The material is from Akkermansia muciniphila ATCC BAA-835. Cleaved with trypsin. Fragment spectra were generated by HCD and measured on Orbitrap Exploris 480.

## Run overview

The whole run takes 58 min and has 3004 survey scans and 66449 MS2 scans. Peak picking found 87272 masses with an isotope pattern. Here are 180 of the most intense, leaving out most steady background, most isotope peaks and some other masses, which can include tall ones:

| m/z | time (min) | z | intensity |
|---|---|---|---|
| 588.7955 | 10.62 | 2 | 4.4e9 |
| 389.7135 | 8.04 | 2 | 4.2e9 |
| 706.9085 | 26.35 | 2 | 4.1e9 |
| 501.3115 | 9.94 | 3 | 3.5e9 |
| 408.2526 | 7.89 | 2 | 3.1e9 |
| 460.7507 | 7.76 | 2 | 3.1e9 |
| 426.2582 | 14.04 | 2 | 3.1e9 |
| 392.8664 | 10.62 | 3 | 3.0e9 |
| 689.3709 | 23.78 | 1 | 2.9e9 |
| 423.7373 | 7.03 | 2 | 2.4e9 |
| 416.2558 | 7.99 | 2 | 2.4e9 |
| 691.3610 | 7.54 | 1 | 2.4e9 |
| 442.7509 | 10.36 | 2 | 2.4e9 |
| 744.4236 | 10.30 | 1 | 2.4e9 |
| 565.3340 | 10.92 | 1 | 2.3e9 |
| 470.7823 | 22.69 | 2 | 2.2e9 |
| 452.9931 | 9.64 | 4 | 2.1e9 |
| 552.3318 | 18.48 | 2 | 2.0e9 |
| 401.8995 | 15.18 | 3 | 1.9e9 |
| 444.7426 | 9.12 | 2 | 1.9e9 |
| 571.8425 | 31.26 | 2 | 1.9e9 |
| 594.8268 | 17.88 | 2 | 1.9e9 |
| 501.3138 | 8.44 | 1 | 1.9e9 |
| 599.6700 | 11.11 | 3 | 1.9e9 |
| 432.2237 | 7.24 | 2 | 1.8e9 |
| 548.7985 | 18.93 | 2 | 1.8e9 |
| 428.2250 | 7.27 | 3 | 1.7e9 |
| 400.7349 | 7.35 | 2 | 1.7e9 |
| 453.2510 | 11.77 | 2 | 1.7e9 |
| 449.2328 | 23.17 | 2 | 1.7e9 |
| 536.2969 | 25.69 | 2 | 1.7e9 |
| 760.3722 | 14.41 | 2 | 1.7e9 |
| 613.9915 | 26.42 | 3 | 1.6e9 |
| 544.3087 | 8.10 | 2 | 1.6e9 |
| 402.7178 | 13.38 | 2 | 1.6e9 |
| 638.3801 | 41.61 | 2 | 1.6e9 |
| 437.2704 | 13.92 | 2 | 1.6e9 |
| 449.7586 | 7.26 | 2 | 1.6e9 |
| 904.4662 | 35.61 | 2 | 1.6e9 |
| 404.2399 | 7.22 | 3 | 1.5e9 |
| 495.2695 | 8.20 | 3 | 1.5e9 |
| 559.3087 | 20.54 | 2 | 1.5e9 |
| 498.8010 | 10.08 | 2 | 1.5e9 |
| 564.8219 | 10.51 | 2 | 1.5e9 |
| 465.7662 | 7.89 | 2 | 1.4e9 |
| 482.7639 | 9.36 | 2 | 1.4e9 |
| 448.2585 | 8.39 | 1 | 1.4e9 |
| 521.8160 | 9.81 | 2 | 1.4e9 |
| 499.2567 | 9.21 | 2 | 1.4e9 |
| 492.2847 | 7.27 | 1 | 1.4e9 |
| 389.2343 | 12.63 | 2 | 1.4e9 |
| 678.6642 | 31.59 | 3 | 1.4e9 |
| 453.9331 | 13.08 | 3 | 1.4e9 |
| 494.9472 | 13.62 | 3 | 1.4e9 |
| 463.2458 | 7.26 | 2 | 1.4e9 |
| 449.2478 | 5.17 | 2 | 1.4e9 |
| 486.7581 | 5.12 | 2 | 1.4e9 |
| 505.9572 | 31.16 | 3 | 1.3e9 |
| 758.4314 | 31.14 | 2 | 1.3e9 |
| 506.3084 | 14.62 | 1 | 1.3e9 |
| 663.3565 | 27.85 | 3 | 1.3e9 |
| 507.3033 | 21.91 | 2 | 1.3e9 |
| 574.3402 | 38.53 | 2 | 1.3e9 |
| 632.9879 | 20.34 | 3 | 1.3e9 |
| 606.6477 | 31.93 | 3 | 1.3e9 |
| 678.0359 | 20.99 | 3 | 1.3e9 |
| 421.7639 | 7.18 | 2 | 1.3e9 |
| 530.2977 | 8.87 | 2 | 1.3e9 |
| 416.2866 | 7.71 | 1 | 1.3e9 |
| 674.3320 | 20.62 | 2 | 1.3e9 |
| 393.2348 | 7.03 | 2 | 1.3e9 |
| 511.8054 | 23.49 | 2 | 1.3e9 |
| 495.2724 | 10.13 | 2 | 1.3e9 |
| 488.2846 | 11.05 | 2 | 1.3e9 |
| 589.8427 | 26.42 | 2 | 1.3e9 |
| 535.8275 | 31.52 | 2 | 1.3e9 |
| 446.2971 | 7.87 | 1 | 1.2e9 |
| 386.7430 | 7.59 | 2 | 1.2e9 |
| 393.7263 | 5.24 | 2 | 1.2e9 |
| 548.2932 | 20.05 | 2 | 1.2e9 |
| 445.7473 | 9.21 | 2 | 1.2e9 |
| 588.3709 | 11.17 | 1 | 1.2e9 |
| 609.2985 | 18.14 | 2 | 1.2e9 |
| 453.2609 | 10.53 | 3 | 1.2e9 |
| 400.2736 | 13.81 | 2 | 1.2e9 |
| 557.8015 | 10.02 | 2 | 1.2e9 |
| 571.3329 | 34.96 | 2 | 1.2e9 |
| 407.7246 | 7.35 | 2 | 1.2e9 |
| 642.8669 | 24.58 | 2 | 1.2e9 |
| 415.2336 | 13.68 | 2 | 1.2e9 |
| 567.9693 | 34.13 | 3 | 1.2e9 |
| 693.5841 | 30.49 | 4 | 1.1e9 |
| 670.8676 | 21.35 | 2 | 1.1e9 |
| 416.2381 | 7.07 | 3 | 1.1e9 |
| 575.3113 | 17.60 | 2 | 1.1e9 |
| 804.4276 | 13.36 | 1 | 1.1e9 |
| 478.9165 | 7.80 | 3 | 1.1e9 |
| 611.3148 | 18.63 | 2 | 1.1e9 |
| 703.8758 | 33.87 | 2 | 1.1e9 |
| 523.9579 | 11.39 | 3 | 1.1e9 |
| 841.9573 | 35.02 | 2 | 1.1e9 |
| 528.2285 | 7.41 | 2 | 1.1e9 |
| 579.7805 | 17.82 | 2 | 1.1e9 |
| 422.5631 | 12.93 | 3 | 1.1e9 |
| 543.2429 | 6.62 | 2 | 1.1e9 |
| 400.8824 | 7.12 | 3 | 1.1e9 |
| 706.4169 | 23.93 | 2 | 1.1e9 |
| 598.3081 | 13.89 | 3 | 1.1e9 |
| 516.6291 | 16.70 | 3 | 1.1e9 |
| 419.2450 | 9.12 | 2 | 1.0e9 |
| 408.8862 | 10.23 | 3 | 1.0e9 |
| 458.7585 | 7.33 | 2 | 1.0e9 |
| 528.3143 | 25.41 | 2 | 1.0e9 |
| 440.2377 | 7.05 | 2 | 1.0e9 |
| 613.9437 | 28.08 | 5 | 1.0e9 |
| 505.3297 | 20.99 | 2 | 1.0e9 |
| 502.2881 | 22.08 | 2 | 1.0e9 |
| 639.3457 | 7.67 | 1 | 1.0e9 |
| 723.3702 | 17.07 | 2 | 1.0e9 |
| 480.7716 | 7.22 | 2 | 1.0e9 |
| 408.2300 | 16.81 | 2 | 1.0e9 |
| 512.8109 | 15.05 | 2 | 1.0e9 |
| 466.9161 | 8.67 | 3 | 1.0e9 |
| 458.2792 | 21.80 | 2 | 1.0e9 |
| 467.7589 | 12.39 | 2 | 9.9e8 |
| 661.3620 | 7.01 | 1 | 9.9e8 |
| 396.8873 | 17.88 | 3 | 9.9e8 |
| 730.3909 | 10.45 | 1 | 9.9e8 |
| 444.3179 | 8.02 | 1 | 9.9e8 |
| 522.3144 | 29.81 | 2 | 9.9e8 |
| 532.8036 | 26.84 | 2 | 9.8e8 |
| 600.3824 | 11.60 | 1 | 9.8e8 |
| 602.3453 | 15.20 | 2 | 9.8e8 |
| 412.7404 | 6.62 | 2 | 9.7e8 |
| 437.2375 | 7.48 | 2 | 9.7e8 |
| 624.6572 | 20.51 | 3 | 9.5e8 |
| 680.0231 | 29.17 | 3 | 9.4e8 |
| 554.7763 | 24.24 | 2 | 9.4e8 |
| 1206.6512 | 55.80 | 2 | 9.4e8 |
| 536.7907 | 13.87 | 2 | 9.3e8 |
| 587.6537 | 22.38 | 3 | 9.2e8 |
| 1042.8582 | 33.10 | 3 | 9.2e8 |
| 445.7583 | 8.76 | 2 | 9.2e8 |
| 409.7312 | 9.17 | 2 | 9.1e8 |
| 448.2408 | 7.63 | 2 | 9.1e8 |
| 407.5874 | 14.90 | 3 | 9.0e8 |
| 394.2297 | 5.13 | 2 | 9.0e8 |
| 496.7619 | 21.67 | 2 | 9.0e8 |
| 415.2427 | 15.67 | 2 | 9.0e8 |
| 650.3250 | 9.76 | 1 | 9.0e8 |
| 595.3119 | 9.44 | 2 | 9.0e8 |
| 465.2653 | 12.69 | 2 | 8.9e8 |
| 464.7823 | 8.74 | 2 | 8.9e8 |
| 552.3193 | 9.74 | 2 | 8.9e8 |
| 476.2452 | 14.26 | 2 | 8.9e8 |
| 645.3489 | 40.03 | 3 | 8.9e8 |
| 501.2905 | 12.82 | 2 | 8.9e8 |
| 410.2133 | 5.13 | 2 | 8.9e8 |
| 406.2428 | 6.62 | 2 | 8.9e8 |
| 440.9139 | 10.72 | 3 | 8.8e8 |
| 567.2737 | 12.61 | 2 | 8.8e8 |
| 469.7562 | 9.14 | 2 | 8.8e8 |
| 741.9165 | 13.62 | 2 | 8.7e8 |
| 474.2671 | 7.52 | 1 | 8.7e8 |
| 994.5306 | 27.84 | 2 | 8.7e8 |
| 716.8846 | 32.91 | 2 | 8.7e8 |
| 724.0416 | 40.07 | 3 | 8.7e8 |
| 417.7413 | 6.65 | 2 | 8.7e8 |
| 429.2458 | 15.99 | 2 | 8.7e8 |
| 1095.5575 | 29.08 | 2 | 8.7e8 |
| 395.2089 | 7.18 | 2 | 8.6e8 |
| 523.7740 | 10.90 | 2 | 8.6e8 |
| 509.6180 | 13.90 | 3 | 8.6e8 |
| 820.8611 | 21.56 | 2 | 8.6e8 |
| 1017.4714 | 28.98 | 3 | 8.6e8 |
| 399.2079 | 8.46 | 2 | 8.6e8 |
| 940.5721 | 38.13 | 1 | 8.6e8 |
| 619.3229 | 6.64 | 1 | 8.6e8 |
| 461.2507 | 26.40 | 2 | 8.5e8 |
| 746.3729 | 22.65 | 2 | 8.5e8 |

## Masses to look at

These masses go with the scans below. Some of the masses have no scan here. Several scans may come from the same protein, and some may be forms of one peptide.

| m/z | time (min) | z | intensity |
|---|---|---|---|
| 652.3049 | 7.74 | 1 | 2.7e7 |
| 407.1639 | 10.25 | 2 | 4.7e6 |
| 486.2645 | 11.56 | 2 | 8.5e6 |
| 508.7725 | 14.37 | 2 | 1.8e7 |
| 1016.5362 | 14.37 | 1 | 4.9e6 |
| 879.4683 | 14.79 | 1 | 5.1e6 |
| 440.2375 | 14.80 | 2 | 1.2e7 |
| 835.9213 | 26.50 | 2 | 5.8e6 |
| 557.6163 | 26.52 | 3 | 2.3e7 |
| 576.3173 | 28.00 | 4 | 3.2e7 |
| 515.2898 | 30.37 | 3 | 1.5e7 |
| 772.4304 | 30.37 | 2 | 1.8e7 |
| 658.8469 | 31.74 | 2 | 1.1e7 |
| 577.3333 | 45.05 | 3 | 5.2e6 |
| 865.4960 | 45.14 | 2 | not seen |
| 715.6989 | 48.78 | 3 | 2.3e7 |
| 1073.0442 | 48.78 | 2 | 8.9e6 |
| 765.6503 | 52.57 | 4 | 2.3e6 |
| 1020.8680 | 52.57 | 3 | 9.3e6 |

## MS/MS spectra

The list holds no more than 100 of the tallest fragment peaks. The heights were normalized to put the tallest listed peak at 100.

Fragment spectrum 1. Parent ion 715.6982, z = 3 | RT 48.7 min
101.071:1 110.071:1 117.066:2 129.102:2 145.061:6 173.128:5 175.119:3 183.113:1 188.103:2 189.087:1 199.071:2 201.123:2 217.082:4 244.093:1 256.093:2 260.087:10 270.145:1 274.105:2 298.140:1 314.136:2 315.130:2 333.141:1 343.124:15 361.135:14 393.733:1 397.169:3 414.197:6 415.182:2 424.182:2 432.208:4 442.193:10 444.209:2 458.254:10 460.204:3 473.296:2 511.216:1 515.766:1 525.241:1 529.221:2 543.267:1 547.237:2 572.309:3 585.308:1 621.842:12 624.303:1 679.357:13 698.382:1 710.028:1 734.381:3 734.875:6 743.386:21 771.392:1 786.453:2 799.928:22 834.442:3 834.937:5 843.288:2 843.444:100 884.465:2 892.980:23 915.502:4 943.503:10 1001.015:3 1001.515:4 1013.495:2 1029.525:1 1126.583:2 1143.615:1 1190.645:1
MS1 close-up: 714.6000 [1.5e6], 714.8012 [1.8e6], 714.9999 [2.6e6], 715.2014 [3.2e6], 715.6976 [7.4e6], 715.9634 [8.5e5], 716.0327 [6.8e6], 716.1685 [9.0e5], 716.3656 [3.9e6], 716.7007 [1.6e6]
Best candidate: SGDTVSLQDVLDEAIERAAR
Match probability: 0.99
Protein: Arginine--tRNA ligase (argS, B2UPU8)
Matched peaks: 101.071: imm(Q) | 117.066: a2 | 145.061: b2 | 173.128: internal TV-CO | 175.119: y1 | 183.113: internal TV-H2O | 189.087: internal DT-CO | 199.071: internal DT-H2O | 201.123: internal TV | 217.082: internal DT | 244.093: internal QD | 256.093: internal GDT-H2O | 260.087: b3 | 274.105: internal GDT | 333.141: a4 | 343.124: b4-H2O | 361.135: b4 | 393.733: y7 2+ | 432.208: a5 | 442.193: b5-H2O | 444.209: internal SLQD | 458.254: y8 2+ | 460.204: b5 | 473.296: y4 | 515.766: y9 2+ | 529.221: b6-H2O | 547.237: b6 | 572.309: y10 2+ | 585.308: y5-NH3 | 621.842: y11 2+ | 679.357: y12 2+ | 710.028: precursor-NH3 3+ | 734.381: y13-H2O 2+ | 734.875: y13-NH3 2+ | 743.386: y13 2+ | 786.453: y7 | 799.928: y14 2+ | 834.442: y15-H2O 2+ | 834.937: y15-NH3 2+ | 843.444: y15 2+ | 884.465: y16-NH3 2+ | 892.980: y16 2+ | 915.502: y8 | 943.503: y17 2+ | 1001.015: y18 2+ | 1001.515: y18 2+ iso1 | 1013.495: y9-NH3 | 1029.525: y19 2+ | 1126.583: y10-NH3 | 1143.615: y10

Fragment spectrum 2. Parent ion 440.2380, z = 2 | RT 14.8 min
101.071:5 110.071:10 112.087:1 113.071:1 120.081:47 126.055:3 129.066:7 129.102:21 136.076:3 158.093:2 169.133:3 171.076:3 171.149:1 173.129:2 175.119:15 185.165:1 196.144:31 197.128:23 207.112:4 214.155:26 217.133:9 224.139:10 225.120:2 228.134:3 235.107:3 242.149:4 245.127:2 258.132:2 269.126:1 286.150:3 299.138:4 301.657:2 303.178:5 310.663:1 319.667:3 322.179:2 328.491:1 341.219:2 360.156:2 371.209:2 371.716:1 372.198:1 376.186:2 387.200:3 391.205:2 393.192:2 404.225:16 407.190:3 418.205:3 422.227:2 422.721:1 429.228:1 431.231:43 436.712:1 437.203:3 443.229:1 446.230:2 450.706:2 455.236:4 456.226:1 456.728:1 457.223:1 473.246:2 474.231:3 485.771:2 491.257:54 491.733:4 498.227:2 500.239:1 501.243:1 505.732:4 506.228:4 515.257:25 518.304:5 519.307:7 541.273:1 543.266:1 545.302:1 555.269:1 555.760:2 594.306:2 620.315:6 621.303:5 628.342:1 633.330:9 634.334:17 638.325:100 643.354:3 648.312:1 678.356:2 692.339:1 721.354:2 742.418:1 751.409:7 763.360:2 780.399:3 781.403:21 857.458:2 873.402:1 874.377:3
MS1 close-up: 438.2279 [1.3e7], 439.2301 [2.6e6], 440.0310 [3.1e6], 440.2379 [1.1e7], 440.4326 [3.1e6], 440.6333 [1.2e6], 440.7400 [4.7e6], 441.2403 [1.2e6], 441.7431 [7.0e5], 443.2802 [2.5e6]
Best candidate: QIFSTQR
Match probability: 0.99
Protein: Arginine--tRNA ligase (argS, B2UPU8)
Matched peaks: 101.071: a1 | 112.087: imm(R-NH3) | 120.081: imm(F) | 158.093: y1-NH3 | 175.119: y1 | 207.112: internal FS-CO | 214.155: a2 | 224.139: b2-H2O | 225.120: b2-NH3 | 235.107: internal FS | 242.149: b2 | 286.150: y2-NH3 | 303.178: y2 | 310.663: y5-H2O 2+ | 319.667: y5 2+ | 371.209: b3-H2O | 387.200: y3-NH3 | 404.225: y3 | 431.231: precursor-H2O 2+ | 473.246: y4-H2O | 474.231: y4-NH3 | 491.257: y4 | 620.315: y5-H2O | 621.303: y5-NH3 | 638.325: y5 | 751.409: y6
Likely interfering peptide: QSGGRGQYGHVVIDVKPNER, charge 5, m/z 440.03; its peaks: 418.205: y3 | 515.257: y4 | 543.266: b6 | 643.354: y5 | 742.418: y6

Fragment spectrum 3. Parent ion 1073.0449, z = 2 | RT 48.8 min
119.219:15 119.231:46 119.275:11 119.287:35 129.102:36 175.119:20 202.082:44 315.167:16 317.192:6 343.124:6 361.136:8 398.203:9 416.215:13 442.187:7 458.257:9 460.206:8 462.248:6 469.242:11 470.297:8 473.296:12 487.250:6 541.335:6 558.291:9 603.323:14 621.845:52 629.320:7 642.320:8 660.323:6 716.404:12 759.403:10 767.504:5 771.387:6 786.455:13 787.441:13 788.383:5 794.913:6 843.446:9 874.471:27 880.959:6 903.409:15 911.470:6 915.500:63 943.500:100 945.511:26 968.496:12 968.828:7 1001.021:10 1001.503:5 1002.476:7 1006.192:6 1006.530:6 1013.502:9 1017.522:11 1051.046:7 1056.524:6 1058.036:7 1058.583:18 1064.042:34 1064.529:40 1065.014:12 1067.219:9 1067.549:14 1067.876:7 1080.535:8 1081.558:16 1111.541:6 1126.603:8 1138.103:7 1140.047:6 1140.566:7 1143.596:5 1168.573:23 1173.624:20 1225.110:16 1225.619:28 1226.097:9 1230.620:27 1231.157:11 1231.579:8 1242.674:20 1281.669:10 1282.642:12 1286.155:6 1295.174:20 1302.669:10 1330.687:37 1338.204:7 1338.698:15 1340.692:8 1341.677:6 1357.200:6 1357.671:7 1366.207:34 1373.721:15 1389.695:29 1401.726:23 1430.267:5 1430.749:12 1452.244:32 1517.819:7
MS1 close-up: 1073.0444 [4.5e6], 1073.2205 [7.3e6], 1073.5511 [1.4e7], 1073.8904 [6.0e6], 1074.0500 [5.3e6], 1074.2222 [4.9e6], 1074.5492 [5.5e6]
The same neutral mass as scan 1, in a different charge state and at about the same time. Recurring here: scan 1's y4, y7, y8, y10, y11 2+, y15 2+, y17 2+ and y18 2+.
Best candidate: SGDTVSLQDVLDEAIERAAR
Match probability: 0.99
Protein: Arginine--tRNA ligase (argS, B2UPU8)
Matched peaks: 175.119: y1 | 317.192: y3 | 343.124: b4-H2O | 361.136: b4 | 442.187: b5-H2O | 460.206: b5 | 473.296: y4 | 621.845: y11 2+ | 642.320: b7-H2O | 660.323: b7 | 786.455: y7 | 788.383: b8 | 843.446: y15 2+ | 903.409: b9 | 915.500: y8 | 943.500: y17 2+ | 1001.021: y18 2+ | 1002.476: b10 | 1013.502: y9-NH3 | 1064.042: precursor-H2O 2+ | 1064.529: precursor-NH3 2+ | 1126.603: y10-NH3 | 1143.596: y10 | 1242.674: y11 | 1340.692: y12-NH3

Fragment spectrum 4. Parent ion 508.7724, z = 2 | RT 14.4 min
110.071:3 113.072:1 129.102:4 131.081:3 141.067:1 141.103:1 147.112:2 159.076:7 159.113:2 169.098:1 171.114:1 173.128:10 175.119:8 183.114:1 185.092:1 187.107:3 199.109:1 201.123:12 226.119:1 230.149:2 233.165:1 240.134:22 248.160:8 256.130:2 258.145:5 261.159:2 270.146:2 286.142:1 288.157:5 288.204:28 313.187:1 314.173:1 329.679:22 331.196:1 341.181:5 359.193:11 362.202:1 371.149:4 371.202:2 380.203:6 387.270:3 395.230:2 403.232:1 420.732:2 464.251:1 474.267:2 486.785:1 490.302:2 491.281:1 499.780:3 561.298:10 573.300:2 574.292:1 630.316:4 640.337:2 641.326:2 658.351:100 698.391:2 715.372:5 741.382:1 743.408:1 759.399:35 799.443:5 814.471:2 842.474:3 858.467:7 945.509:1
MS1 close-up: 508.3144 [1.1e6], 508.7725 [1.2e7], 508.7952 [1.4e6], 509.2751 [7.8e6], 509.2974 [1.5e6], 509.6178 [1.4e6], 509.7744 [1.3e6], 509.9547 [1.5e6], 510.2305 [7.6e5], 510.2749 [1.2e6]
Best candidate: ASVTPSADLR
Match probability: 0.99
Protein: Arginine--tRNA ligase (argS, B2UPU8)
Matched peaks: 131.081: a2 | 141.067: b2-H2O | 159.076: b2 | 159.113: internal SV-CO | 169.098: internal SV-H2O | 171.114: internal TP-CO | 173.128: internal VT-CO | 175.119: y1 | 183.114: internal VT-H2O | 185.092: internal PS | 187.107: internal SV | 199.109: internal TP | 201.123: internal VT | 230.149: a3 | 240.134: b3-H2O | 256.130: internal PSA | 258.145: b3 | 270.146: internal SVT-H2O | 286.142: internal TPS | 288.157: internal SVT | 288.204: y2 | 329.679: y6 2+ | 331.196: a4 | 341.181: b4-H2O | 359.193: b4 | 371.202: y7-H2O 2+ | 380.203: y7 2+ | 403.232: y3 | 420.732: y8-H2O 2+ | 464.251: y9-H2O 2+ | 474.267: y4 | 561.298: y5 | 640.337: y6-H2O | 641.326: y6-NH3 | 658.351: y6 | 741.382: y7-H2O | 759.399: y7 | 858.467: y8

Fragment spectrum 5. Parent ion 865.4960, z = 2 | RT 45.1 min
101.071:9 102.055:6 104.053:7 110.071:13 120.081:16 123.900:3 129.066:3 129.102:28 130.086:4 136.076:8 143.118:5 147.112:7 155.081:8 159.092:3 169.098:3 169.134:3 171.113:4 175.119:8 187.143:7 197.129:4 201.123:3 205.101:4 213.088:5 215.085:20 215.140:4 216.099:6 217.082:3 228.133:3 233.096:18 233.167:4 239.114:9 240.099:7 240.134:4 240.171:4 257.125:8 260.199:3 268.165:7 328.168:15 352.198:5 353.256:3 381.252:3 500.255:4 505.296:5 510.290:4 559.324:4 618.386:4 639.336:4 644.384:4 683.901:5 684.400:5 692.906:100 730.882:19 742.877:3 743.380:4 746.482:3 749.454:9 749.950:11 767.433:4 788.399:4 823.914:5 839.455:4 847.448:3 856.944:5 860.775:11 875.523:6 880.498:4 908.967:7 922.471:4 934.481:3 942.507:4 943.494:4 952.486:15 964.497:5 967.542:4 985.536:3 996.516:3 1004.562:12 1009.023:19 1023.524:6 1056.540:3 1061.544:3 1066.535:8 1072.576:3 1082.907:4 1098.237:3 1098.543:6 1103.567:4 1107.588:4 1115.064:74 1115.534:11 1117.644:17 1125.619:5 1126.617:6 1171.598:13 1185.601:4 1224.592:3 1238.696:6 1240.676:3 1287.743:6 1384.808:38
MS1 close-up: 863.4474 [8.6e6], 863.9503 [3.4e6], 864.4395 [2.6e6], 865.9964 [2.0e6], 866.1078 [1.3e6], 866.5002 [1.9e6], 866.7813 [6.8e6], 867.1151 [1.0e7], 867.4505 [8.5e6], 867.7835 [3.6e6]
Best candidate: MTIPGILEEKLSSALK
Match probability: 0.99
Protein: Arginine--tRNA ligase (argS, B2UPU8)
Matched peaks: 102.055: imm(E) | 104.053: imm(M) | 129.102: y1-H2O | 130.086: y1-NH3 | 147.112: y1 | 205.101: a2 | 215.085: b2-H2O | 233.096: b2 | 260.199: y2 | 268.165: internal IPG | 328.168: b3-H2O | 381.252: internal IPGI | 500.255: b5 | 505.296: y5 | 510.290: internal PGILE | 559.324: y10 2+ | 618.386: y6 | 639.336: internal PGILEE | 644.384: y12 2+ | 683.901: y13-H2O 2+ | 684.400: y13-NH3 2+ | 692.906: y13 2+ | 746.482: y7 | 749.454: y14 2+ | 749.950: y14 2+ iso1 | 875.523: y8 | 1004.562: y9 | 1117.644: y10 | 1287.743: y12 | 1384.808: y13

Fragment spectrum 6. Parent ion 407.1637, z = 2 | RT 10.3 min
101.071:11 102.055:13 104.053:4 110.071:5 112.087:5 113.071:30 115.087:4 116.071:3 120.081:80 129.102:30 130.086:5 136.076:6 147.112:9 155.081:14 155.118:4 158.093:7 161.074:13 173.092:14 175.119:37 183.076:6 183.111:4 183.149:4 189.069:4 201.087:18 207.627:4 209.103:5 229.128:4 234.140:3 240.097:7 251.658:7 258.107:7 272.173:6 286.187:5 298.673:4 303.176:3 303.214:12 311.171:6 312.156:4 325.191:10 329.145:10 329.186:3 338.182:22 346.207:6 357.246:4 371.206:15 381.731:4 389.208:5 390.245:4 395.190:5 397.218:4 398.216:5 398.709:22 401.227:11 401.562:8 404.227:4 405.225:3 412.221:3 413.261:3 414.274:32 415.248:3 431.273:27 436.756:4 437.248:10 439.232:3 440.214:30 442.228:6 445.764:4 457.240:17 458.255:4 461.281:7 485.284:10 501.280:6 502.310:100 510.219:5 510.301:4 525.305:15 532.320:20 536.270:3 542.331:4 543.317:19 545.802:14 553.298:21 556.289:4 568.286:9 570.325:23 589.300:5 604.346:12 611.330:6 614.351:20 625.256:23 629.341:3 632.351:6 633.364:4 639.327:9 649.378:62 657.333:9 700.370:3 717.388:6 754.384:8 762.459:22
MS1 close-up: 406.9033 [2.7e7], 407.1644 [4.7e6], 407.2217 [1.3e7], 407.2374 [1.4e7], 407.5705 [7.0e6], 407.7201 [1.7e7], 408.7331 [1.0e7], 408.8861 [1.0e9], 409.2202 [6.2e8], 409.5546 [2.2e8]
Best candidate: GMDGDYR
Match probability: 0.80
Lower-ranked matches: anything else (0.20)
Protein: Arginine--tRNA ligase (argS, B2UPU8), if the peptide is right
Matched peaks: 104.053: imm(M) | 112.087: imm(R-NH3) | 136.076: imm(Y) | 158.093: y1-NH3 | 161.074: a2 | 175.119: y1 | 189.069: b2 | 338.182: y2 | 625.256: y5
Likely interfering peptide: KAEQLFAQKR, charge 3, m/z 406.90; its peaks: 303.214: y2 | 431.273: y3 | 457.240: b4 | 502.310: y4 | 570.325: b5 | 649.378: y5 | 717.388: b6 | 762.459: y6

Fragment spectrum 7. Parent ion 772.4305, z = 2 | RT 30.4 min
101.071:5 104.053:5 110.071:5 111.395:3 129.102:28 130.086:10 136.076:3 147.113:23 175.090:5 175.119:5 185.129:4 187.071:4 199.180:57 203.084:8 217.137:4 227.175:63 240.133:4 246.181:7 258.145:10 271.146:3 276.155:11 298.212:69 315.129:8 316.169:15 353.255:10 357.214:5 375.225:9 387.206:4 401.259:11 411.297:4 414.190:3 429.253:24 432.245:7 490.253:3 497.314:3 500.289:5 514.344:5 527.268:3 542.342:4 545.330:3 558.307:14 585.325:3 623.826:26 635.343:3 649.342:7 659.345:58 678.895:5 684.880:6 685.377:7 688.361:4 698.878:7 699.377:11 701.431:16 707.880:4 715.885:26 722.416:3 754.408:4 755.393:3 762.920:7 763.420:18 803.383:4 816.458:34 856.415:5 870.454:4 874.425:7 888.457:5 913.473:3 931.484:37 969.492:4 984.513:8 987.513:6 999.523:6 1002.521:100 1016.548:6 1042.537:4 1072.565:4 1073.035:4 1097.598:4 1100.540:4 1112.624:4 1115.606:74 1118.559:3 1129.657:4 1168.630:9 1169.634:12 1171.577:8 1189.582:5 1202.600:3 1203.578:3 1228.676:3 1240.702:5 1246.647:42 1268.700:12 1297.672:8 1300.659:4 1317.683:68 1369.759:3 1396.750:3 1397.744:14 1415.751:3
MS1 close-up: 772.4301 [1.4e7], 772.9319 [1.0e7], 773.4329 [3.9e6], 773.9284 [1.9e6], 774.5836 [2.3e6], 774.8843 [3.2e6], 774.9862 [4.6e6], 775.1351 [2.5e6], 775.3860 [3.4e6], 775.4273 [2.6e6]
Best candidate: LLAMLADDRLGVEK
Match probability: 0.99
Protein: Arginine--tRNA ligase (argS, B2UPU8)
Matched peaks: 104.053: imm(M) | 129.102: y1-H2O | 130.086: y1-NH3 | 147.113: y1 | 175.090: internal AM-CO | 185.129: internal LA | 187.071: internal AD | 199.180: a2 | 203.084: internal AM | 227.175: b2 | 258.145: y2-H2O | 276.155: y2 | 298.212: b3 | 316.169: internal LAM | 357.214: y3-H2O | 375.225: y3 | 387.206: internal AMLA | 401.259: a4 | 429.253: b4 | 432.245: y4 | 514.344: a5 | 542.342: b5 | 545.330: y5 | 558.307: y10 2+ | 585.325: b11 2+ | 623.826: y11 2+ | 659.345: y12 2+ | 699.377: b13 2+ | 701.431: y6 | 715.885: y13 2+ | 763.420: precursor-H2O 2+ | 816.458: y7 | 913.473: y8-H2O | 931.484: y8 | 984.513: y9-H2O | 999.523: b9 | 1002.521: y9 | 1097.598: y10-H2O | 1115.606: y10 | 1169.634: b11 | 1240.702: a12 | 1246.647: y11 | 1268.700: b12 | 1300.659: y12-NH3 | 1317.683: y12 | 1369.759: a13 | 1397.744: b13

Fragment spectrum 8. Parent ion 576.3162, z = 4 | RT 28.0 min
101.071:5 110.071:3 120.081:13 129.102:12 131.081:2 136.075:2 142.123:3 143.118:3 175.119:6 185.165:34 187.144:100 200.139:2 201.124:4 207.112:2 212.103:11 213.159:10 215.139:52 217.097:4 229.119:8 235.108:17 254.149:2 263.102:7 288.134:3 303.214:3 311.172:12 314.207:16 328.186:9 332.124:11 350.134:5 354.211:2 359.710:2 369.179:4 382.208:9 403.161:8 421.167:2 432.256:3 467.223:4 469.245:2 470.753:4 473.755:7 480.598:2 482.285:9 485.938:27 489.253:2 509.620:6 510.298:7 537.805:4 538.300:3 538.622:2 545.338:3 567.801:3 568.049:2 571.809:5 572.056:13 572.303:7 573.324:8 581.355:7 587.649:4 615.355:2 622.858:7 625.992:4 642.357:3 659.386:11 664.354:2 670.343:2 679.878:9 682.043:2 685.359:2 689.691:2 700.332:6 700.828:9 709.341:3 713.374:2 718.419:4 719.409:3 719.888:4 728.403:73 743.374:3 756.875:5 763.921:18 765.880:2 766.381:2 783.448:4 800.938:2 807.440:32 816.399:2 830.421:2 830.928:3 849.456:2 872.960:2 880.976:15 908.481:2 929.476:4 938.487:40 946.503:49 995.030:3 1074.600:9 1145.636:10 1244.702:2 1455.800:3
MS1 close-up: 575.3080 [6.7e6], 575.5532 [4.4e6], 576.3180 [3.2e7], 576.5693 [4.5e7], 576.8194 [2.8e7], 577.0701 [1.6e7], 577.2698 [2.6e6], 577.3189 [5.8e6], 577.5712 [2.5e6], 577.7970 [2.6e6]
Best candidate: TIVIDFSAPNVAKPMHVGHIR
Match probability: 0.99
Protein: Arginine--tRNA ligase (argS, B2UPU8)
Matched peaks: 110.071: imm(H) | 120.081: imm(F) | 175.119: y1 | 185.165: internal IV-CO | 187.144: a2 | 200.139: internal AK | 201.124: internal ID-CO | 207.112: internal FS-CO | 212.103: internal PN | 213.159: internal IV | 215.139: b2 | 217.097: internal FS-H2O | 229.119: internal ID | 235.108: internal FS | 263.102: internal DF | 311.172: internal PNV | 314.207: b3 | 328.186: internal VID | 332.124: internal DFS-H2O | 350.134: internal DFS | 359.710: y6 2+ | 382.208: internal APNV | 473.755: y8 2+ | 482.285: y4 | 485.938: y13 3+ | 509.620: y14 3+ | 537.805: y9 2+ | 538.622: y15 3+ | 571.809: precursor-H2O 4+ | 572.056: precursor-NH3 4+ | 572.303: precursor-NH3 4+ iso1 | 573.324: y10 2+ | 581.355: y5 | 587.649: y16 3+ | 622.858: y11 2+ | 625.992: y17 3+ | 679.878: y12 2+ | 718.419: y6 | 719.888: y13-NH3 2+ | 728.403: y13 2+ | 763.921: y14 2+ | 807.440: y15 2+ | 849.456: y7 | 880.976: y16 2+ | 929.476: y8-NH3 | 938.487: y17 2+ | 946.503: y8 | 995.030: y18 2+ | 1074.600: y9 | 1145.636: y10 | 1244.702: y11 | 1455.800: y13

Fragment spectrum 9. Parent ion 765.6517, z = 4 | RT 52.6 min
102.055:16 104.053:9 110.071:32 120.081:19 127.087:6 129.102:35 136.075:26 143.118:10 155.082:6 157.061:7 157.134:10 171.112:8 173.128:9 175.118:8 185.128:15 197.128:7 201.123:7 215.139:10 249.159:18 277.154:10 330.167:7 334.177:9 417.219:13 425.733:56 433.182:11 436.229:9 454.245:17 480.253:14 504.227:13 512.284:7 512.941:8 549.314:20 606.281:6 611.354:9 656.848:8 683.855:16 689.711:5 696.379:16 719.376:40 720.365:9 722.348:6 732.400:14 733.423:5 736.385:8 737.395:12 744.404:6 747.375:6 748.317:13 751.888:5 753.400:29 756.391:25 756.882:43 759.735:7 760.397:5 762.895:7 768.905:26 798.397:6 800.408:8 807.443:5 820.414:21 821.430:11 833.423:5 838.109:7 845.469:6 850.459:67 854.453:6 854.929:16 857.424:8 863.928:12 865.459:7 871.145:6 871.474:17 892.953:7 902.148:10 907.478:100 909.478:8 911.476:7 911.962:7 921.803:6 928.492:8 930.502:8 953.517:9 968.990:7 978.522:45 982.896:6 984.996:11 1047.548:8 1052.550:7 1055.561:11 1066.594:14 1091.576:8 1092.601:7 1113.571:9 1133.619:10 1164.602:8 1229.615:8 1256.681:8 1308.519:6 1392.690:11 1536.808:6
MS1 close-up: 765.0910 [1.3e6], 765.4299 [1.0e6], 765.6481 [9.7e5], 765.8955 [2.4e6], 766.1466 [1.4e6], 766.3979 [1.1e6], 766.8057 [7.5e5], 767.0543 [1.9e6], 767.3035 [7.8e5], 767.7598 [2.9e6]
Best candidate: ALAQQVADRIGQDAVCSLEIAGPGFINFR
Match probability: 0.99
Protein: Arginine--tRNA ligase (argS, B2UPU8)
Matched peaks: 102.055: imm(E) | 120.081: imm(F) | 127.087: internal GP-CO | 143.118: internal VA-CO | 155.082: internal GP | 157.134: a2 | 171.112: internal VA | 173.128: internal SL-CO | 175.118: y1 | 185.128: b2 | 201.123: internal SL | 330.167: internal SLE | 417.219: y7-NH3 2+ | 425.733: y7 2+ | 436.229: y3 | 454.245: y8 2+ | 512.284: b5 | 549.314: y4 | 611.354: b6 | 683.855: b13 2+ | 696.379: y5 | 719.376: b14 2+ | 736.385: y6-NH3 | 753.400: y6 | 760.397: b15-NH3 2+ | 768.905: b15 2+ | 820.414: b16 2+ | 833.423: y7-NH3 | 850.459: y7 | 854.929: b17-H2O 2+ | 863.928: b17 2+ | 907.478: y8 | 911.476: b18-H2O 2+ | 911.962: b18-NH3 2+ | 953.517: b9 | 968.990: y18 2+ | 978.522: y9 | 984.996: b19 2+ | 1066.594: b10 | 1536.808: b15

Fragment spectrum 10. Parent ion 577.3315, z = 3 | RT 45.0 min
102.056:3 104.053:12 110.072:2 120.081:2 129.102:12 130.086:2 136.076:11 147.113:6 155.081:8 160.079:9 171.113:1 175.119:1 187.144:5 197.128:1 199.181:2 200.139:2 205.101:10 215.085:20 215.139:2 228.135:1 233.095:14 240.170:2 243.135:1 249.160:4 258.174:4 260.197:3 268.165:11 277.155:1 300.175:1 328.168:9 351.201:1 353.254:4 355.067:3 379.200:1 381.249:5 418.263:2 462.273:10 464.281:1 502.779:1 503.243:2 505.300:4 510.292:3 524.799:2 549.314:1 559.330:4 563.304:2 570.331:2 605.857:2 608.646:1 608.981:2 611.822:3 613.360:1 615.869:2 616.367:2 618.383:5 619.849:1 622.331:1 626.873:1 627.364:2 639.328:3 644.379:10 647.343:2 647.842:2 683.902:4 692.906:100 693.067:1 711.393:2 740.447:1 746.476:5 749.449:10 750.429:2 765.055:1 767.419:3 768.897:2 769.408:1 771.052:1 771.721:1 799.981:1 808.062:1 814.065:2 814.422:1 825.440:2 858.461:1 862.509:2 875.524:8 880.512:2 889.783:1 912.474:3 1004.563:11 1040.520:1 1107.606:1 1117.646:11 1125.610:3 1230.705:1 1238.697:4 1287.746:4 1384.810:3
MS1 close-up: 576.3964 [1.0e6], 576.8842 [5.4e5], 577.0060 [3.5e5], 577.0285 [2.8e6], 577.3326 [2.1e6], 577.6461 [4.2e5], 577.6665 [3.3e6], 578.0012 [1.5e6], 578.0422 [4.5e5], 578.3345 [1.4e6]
The same neutral mass as scan 5, in a different charge state and at about the same time. Recurring here: that scan's y9, y10, y10 2+, y12, y12 2+, y13, y13 2+ and y14 2+.
Best candidate: MTIPGILEEKLSSALK
Match probability: 0.99
Protein: Arginine--tRNA ligase (argS, B2UPU8)
Matched peaks: 102.056: imm(E) | 104.053: imm(M) | 129.102: y1-H2O | 130.086: y1-NH3 | 147.113: y1 | 155.081: internal PG | 171.113: internal GI | 187.144: internal TI-CO | 197.128: internal TI-H2O | 205.101: a2 | 215.085: b2-H2O | 215.139: internal TI | 233.095: b2 | 243.135: internal LE | 260.197: y2 | 268.165: internal IPG | 328.168: b3-H2O | 381.249: internal IPGI | 418.263: y4 | 462.273: y13 3+ | 505.300: y5 | 510.292: internal PGILE | 559.330: y10 2+ | 615.869: y11 2+ | 616.367: y11 2+ iso1 | 618.383: y6 | 644.379: y12 2+ | 683.902: y13-H2O 2+ | 692.906: y13 2+ | 740.447: y14-H2O 2+ | 746.476: y7 | 749.449: y14 2+ | 875.524: y8 | 1004.563: y9 | 1117.646: y10 | 1287.746: y12 | 1384.810: y13

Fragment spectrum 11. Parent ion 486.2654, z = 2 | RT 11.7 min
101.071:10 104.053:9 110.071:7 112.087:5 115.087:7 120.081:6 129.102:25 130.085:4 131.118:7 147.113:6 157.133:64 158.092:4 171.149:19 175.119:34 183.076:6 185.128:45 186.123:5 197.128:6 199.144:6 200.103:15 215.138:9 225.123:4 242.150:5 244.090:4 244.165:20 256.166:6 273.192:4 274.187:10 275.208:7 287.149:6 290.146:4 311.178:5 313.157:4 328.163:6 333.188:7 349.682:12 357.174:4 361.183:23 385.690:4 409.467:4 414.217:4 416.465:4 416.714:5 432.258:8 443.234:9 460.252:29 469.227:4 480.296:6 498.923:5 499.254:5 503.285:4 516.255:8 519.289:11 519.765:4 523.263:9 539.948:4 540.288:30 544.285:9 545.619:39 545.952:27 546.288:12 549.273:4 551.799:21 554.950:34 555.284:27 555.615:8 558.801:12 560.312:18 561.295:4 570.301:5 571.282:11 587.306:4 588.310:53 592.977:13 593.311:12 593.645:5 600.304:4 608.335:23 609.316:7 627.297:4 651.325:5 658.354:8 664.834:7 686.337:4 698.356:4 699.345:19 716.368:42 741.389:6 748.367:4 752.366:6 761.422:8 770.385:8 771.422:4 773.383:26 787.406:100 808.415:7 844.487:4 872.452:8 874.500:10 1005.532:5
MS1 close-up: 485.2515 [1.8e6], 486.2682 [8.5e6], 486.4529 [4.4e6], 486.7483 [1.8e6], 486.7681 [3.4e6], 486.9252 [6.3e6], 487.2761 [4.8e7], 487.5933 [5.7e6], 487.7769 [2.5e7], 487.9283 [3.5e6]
Best candidate: ALAQQVADR
Match probability: 0.99
Protein: Arginine--tRNA ligase (argS, B2UPU8)
Matched peaks: 101.071: imm(Q) | 112.087: imm(R-NH3) | 157.133: a2 | 158.092: y1-NH3 | 175.119: y1 | 185.128: b2 | 256.166: b3 | 290.146: y2 | 328.163: internal AQQ | 349.682: y6-H2O 2+ | 361.183: y3 | 385.690: y7-NH3 2+ | 460.252: y4 | 570.301: y5-H2O | 571.282: y5-NH3 | 588.310: y5 | 698.356: y6-H2O | 699.345: y6-NH3 | 716.368: y6 | 770.385: y7-NH3 | 787.406: y7

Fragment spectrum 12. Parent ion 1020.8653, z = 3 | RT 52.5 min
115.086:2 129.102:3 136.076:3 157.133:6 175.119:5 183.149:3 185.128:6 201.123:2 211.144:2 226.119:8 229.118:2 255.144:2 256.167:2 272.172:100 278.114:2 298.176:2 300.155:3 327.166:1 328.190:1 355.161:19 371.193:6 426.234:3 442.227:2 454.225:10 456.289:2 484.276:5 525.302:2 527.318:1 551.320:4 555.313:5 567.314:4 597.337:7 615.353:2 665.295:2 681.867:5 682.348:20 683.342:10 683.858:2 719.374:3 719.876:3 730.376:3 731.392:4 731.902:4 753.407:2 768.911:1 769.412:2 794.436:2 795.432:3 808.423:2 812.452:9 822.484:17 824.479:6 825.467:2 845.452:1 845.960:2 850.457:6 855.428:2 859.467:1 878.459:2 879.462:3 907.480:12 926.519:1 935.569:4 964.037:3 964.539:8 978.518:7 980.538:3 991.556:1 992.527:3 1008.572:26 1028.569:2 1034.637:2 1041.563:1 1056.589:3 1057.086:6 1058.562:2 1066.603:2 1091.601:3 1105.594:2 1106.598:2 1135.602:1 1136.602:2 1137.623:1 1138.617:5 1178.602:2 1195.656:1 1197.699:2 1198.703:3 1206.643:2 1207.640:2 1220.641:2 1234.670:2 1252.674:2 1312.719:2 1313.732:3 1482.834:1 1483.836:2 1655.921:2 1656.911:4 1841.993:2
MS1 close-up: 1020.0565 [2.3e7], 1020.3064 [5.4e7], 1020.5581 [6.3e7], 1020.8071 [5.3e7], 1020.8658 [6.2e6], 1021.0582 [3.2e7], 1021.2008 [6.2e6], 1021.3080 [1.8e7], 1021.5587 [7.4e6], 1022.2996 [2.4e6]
Best candidate: ALAQQVADRIGQDAVCSLEIAGPGFINFR with an M+1 precursor
Match probability: 0.90
Protein: Arginine--tRNA ligase (argS, B2UPU8)
Matched peaks: 157.133: a2 | 175.119: y1 | 185.128: b2 | 256.167: b3 | 683.858: b13 2+ | 719.374: b14 2+ | 719.876: b14 2+ iso1 | 753.407: y6 | 768.911: b15 2+ | 769.412: b15 2+ iso1 | 850.457: y7 | 907.480: y8 | 978.518: y9 | 1066.603: b10 | 1091.601: y10 | 1106.598: b11-NH3 | 1220.641: y11

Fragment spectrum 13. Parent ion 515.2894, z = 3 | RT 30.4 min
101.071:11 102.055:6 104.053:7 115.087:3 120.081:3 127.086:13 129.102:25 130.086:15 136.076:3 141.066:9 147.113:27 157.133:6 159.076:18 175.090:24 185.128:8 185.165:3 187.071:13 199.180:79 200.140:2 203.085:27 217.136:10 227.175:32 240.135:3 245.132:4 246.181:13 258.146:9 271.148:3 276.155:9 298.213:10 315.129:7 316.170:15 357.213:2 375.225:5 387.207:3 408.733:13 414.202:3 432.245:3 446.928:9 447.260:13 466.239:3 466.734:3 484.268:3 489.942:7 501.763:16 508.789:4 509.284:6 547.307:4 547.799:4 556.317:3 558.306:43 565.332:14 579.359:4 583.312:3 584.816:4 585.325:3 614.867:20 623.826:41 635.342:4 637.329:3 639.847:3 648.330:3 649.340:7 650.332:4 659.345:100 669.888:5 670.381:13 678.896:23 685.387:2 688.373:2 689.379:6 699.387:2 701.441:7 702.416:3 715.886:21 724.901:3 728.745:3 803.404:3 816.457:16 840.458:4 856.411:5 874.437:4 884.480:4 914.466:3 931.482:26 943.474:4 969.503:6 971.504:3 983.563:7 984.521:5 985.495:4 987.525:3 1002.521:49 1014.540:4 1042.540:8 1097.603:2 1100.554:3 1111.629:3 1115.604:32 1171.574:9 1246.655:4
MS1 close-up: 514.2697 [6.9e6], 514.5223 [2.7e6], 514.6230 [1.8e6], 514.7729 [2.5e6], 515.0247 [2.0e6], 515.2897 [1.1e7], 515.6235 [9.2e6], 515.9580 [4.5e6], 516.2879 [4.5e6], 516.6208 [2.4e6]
Same neutral mass as scan 7, in a different charge state and at about the same time. Shared peaks include that scan's y8, y9, y10, y10 2+, y11, y11 2+, y12 2+ and y13 2+.
Best candidate: LLAMLADDRLGVEK
Match probability: 0.99
Protein: Arginine--tRNA ligase (argS, B2UPU8)
Matched peaks: 102.055: imm(E) | 104.053: imm(M) | 129.102: y1-H2O | 130.086: y1-NH3 | 147.113: y1 | 157.133: internal LA-CO | 159.076: internal AD-CO | 175.090: internal AM-CO | 185.128: internal LA | 187.071: internal AD | 199.180: a2 | 203.085: internal AM | 217.136: internal ML-CO | 227.175: b2 | 245.132: internal ML | 258.146: y2-H2O | 276.155: y2 | 298.213: b3 | 316.170: internal LAM | 357.213: y3-H2O | 375.225: y3 | 387.207: internal AMLA | 408.733: y7 2+ | 432.245: y4 | 501.763: y9 2+ | 509.284: precursor-H2O 3+ | 558.306: y10 2+ | 585.325: b11 2+ | 623.826: y11 2+ | 659.345: y12 2+ | 715.886: y13 2+ | 816.457: y7 | 914.466: y8-NH3 | 931.482: y8 | 985.495: y9-NH3 | 1002.521: y9 | 1097.603: y10-H2O | 1115.604: y10 | 1246.655: y11

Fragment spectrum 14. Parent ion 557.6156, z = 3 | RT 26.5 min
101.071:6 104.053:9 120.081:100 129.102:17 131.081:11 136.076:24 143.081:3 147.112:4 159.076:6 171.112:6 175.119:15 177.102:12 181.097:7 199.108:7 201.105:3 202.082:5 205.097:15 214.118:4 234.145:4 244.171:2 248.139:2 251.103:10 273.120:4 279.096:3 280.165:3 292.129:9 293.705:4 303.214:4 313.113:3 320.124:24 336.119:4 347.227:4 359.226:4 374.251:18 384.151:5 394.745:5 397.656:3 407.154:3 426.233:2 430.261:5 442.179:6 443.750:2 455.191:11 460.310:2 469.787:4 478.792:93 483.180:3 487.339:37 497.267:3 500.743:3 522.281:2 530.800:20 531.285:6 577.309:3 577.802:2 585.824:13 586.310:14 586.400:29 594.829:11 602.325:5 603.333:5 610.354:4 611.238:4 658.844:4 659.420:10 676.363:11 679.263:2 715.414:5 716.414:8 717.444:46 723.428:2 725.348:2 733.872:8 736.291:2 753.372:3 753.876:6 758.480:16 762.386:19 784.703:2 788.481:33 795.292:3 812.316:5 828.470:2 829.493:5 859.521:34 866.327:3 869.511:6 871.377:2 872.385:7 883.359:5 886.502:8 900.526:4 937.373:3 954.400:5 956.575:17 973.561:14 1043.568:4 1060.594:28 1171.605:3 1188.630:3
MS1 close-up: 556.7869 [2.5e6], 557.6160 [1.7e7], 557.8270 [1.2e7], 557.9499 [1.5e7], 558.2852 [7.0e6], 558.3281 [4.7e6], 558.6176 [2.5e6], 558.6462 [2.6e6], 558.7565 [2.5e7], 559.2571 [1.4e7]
Best candidate: FGDYQSNAAMVLAKR
Match probability: 0.99
Protein: Arginine--tRNA ligase (argS, B2UPU8)
Matched peaks: 101.071: imm(Q) | 104.053: imm(M) | 120.081: imm(F) | 136.076: imm(Y) | 143.081: internal AA | 175.119: y1 | 177.102: a2 | 202.082: internal SN | 205.097: b2 | 244.171: y4 2+ | 251.103: internal DY-CO | 273.120: internal SNA | 279.096: internal DY | 292.129: a3 | 293.705: y5 2+ | 303.214: y2 | 320.124: b3 | 336.119: internal GDY | 359.226: y6 2+ | 374.251: y3 | 394.745: y7 2+ | 407.154: internal DYQ | 430.261: y8 2+ | 487.339: y4 | 530.800: y10 2+ | 585.824: y11-H2O 2+ | 586.400: y5 | 594.829: y11 2+ | 676.363: y12 2+ | 717.444: y6 | 733.872: y13 2+ | 753.876: y14-NH3 2+ | 762.386: y14 2+ | 788.481: y7 | 795.292: b7-NH3 | 812.316: b7 | 859.521: y8 | 866.327: b8-NH3 | 883.359: b8 | 937.373: b9-NH3 | 954.400: b9 | 973.561: y9 | 1043.568: y10-NH3 | 1060.594: y10
Likely interfering peptide: SAPTVQAILSK, charge 2, m/z 557.83; its peaks: 147.112: y1 | 159.076: b2 | 234.145: y2 | 347.227: y3 | 460.310: y4 | 758.480: y7 | 956.575: y9

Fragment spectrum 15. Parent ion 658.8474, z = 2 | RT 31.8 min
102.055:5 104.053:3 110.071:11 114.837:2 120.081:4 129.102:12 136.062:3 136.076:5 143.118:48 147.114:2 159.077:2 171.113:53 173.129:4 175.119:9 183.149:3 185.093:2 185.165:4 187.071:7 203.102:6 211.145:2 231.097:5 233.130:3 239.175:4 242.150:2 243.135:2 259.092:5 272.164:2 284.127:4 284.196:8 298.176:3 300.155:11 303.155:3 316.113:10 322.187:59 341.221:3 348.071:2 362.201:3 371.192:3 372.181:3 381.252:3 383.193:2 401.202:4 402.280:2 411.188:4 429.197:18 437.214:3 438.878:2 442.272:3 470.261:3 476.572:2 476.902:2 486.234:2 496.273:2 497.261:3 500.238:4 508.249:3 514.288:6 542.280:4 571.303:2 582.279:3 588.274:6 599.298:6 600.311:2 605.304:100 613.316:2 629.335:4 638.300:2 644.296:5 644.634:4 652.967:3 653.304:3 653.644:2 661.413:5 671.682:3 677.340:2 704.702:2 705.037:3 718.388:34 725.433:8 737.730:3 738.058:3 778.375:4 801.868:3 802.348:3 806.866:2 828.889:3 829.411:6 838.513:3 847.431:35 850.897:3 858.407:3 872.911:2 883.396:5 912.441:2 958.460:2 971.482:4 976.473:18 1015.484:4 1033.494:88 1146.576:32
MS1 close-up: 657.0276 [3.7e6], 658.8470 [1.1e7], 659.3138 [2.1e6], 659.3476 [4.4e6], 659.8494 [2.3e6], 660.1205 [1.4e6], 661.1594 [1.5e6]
Best candidate: AVLGEELPADFR
Match probability: 0.99
Protein: Arginine--tRNA ligase (argS, B2UPU8)
Matched peaks: 102.055: imm(E) | 120.081: imm(F) | 143.118: a2 | 159.077: internal GE-CO | 171.113: b2 | 175.119: y1 | 183.149: internal LP-CO | 187.071: internal GE | 211.145: internal LP | 231.097: internal EE-CO | 243.135: internal EL | 259.092: internal EE | 284.196: b3 | 300.155: internal LGE | 316.113: internal GEE | 322.187: y2 | 341.221: b4 | 429.197: internal LGEE | 437.214: y3 | 470.261: b5 | 508.249: y4 | 588.274: y5-NH3 | 599.298: b6 | 605.304: y5 | 718.388: y6 | 847.431: y7 | 958.460: y8-H2O | 976.473: y8 | 1015.484: y9-H2O | 1033.494: y9 | 1146.576: y10

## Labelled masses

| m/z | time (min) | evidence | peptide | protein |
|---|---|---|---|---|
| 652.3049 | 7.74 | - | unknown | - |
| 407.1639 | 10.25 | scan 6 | GMDGDYR (uncertain) | argS, if the peptide is right |
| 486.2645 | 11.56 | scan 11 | ALAQQVADR | argS |
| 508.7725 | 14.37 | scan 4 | ASVTPSADLR | argS |
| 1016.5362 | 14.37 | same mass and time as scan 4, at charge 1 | ASVTPSADLR | argS |
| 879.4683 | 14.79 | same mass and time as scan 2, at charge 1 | QIFSTQR | argS |
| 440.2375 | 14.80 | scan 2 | QIFSTQR | argS |
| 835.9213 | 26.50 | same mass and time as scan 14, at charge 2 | FGDYQSNAAMVLAKR | argS |
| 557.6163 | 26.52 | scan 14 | FGDYQSNAAMVLAKR | argS |
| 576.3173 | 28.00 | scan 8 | TIVIDFSAPNVAKPMHVGHIR | argS |
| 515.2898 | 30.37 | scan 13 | LLAMLADDRLGVEK | argS |
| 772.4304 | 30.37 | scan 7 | LLAMLADDRLGVEK | argS |
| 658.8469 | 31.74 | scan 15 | AVLGEELPADFR | argS |
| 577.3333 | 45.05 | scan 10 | MTIPGILEEKLSSALK | argS |
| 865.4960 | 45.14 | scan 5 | MTIPGILEEKLSSALK | argS |
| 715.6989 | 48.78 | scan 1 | SGDTVSLQDVLDEAIERAAR | argS |
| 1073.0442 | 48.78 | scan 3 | SGDTVSLQDVLDEAIERAAR | argS |
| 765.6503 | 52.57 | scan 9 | ALAQQVADRIGQDAVCSLEIAGPGFINFR | argS |
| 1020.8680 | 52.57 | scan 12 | ALAQQVADRIGQDAVCSLEIAGPGFINFR with an M+1 precursor | argS |

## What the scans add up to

- Scans 1, 2, 3, 4, 5, 7, 8, 9, 10, 11, 12, 13, 14 and 15: 10 peptides of Arginine--tRNA ligase (argS, B2UPU8). These scans cover residues 1-53, 60-88, 98-111, 117-137, 360-366 and 394-413 of its 585 residues. Scan 6 may belong here too.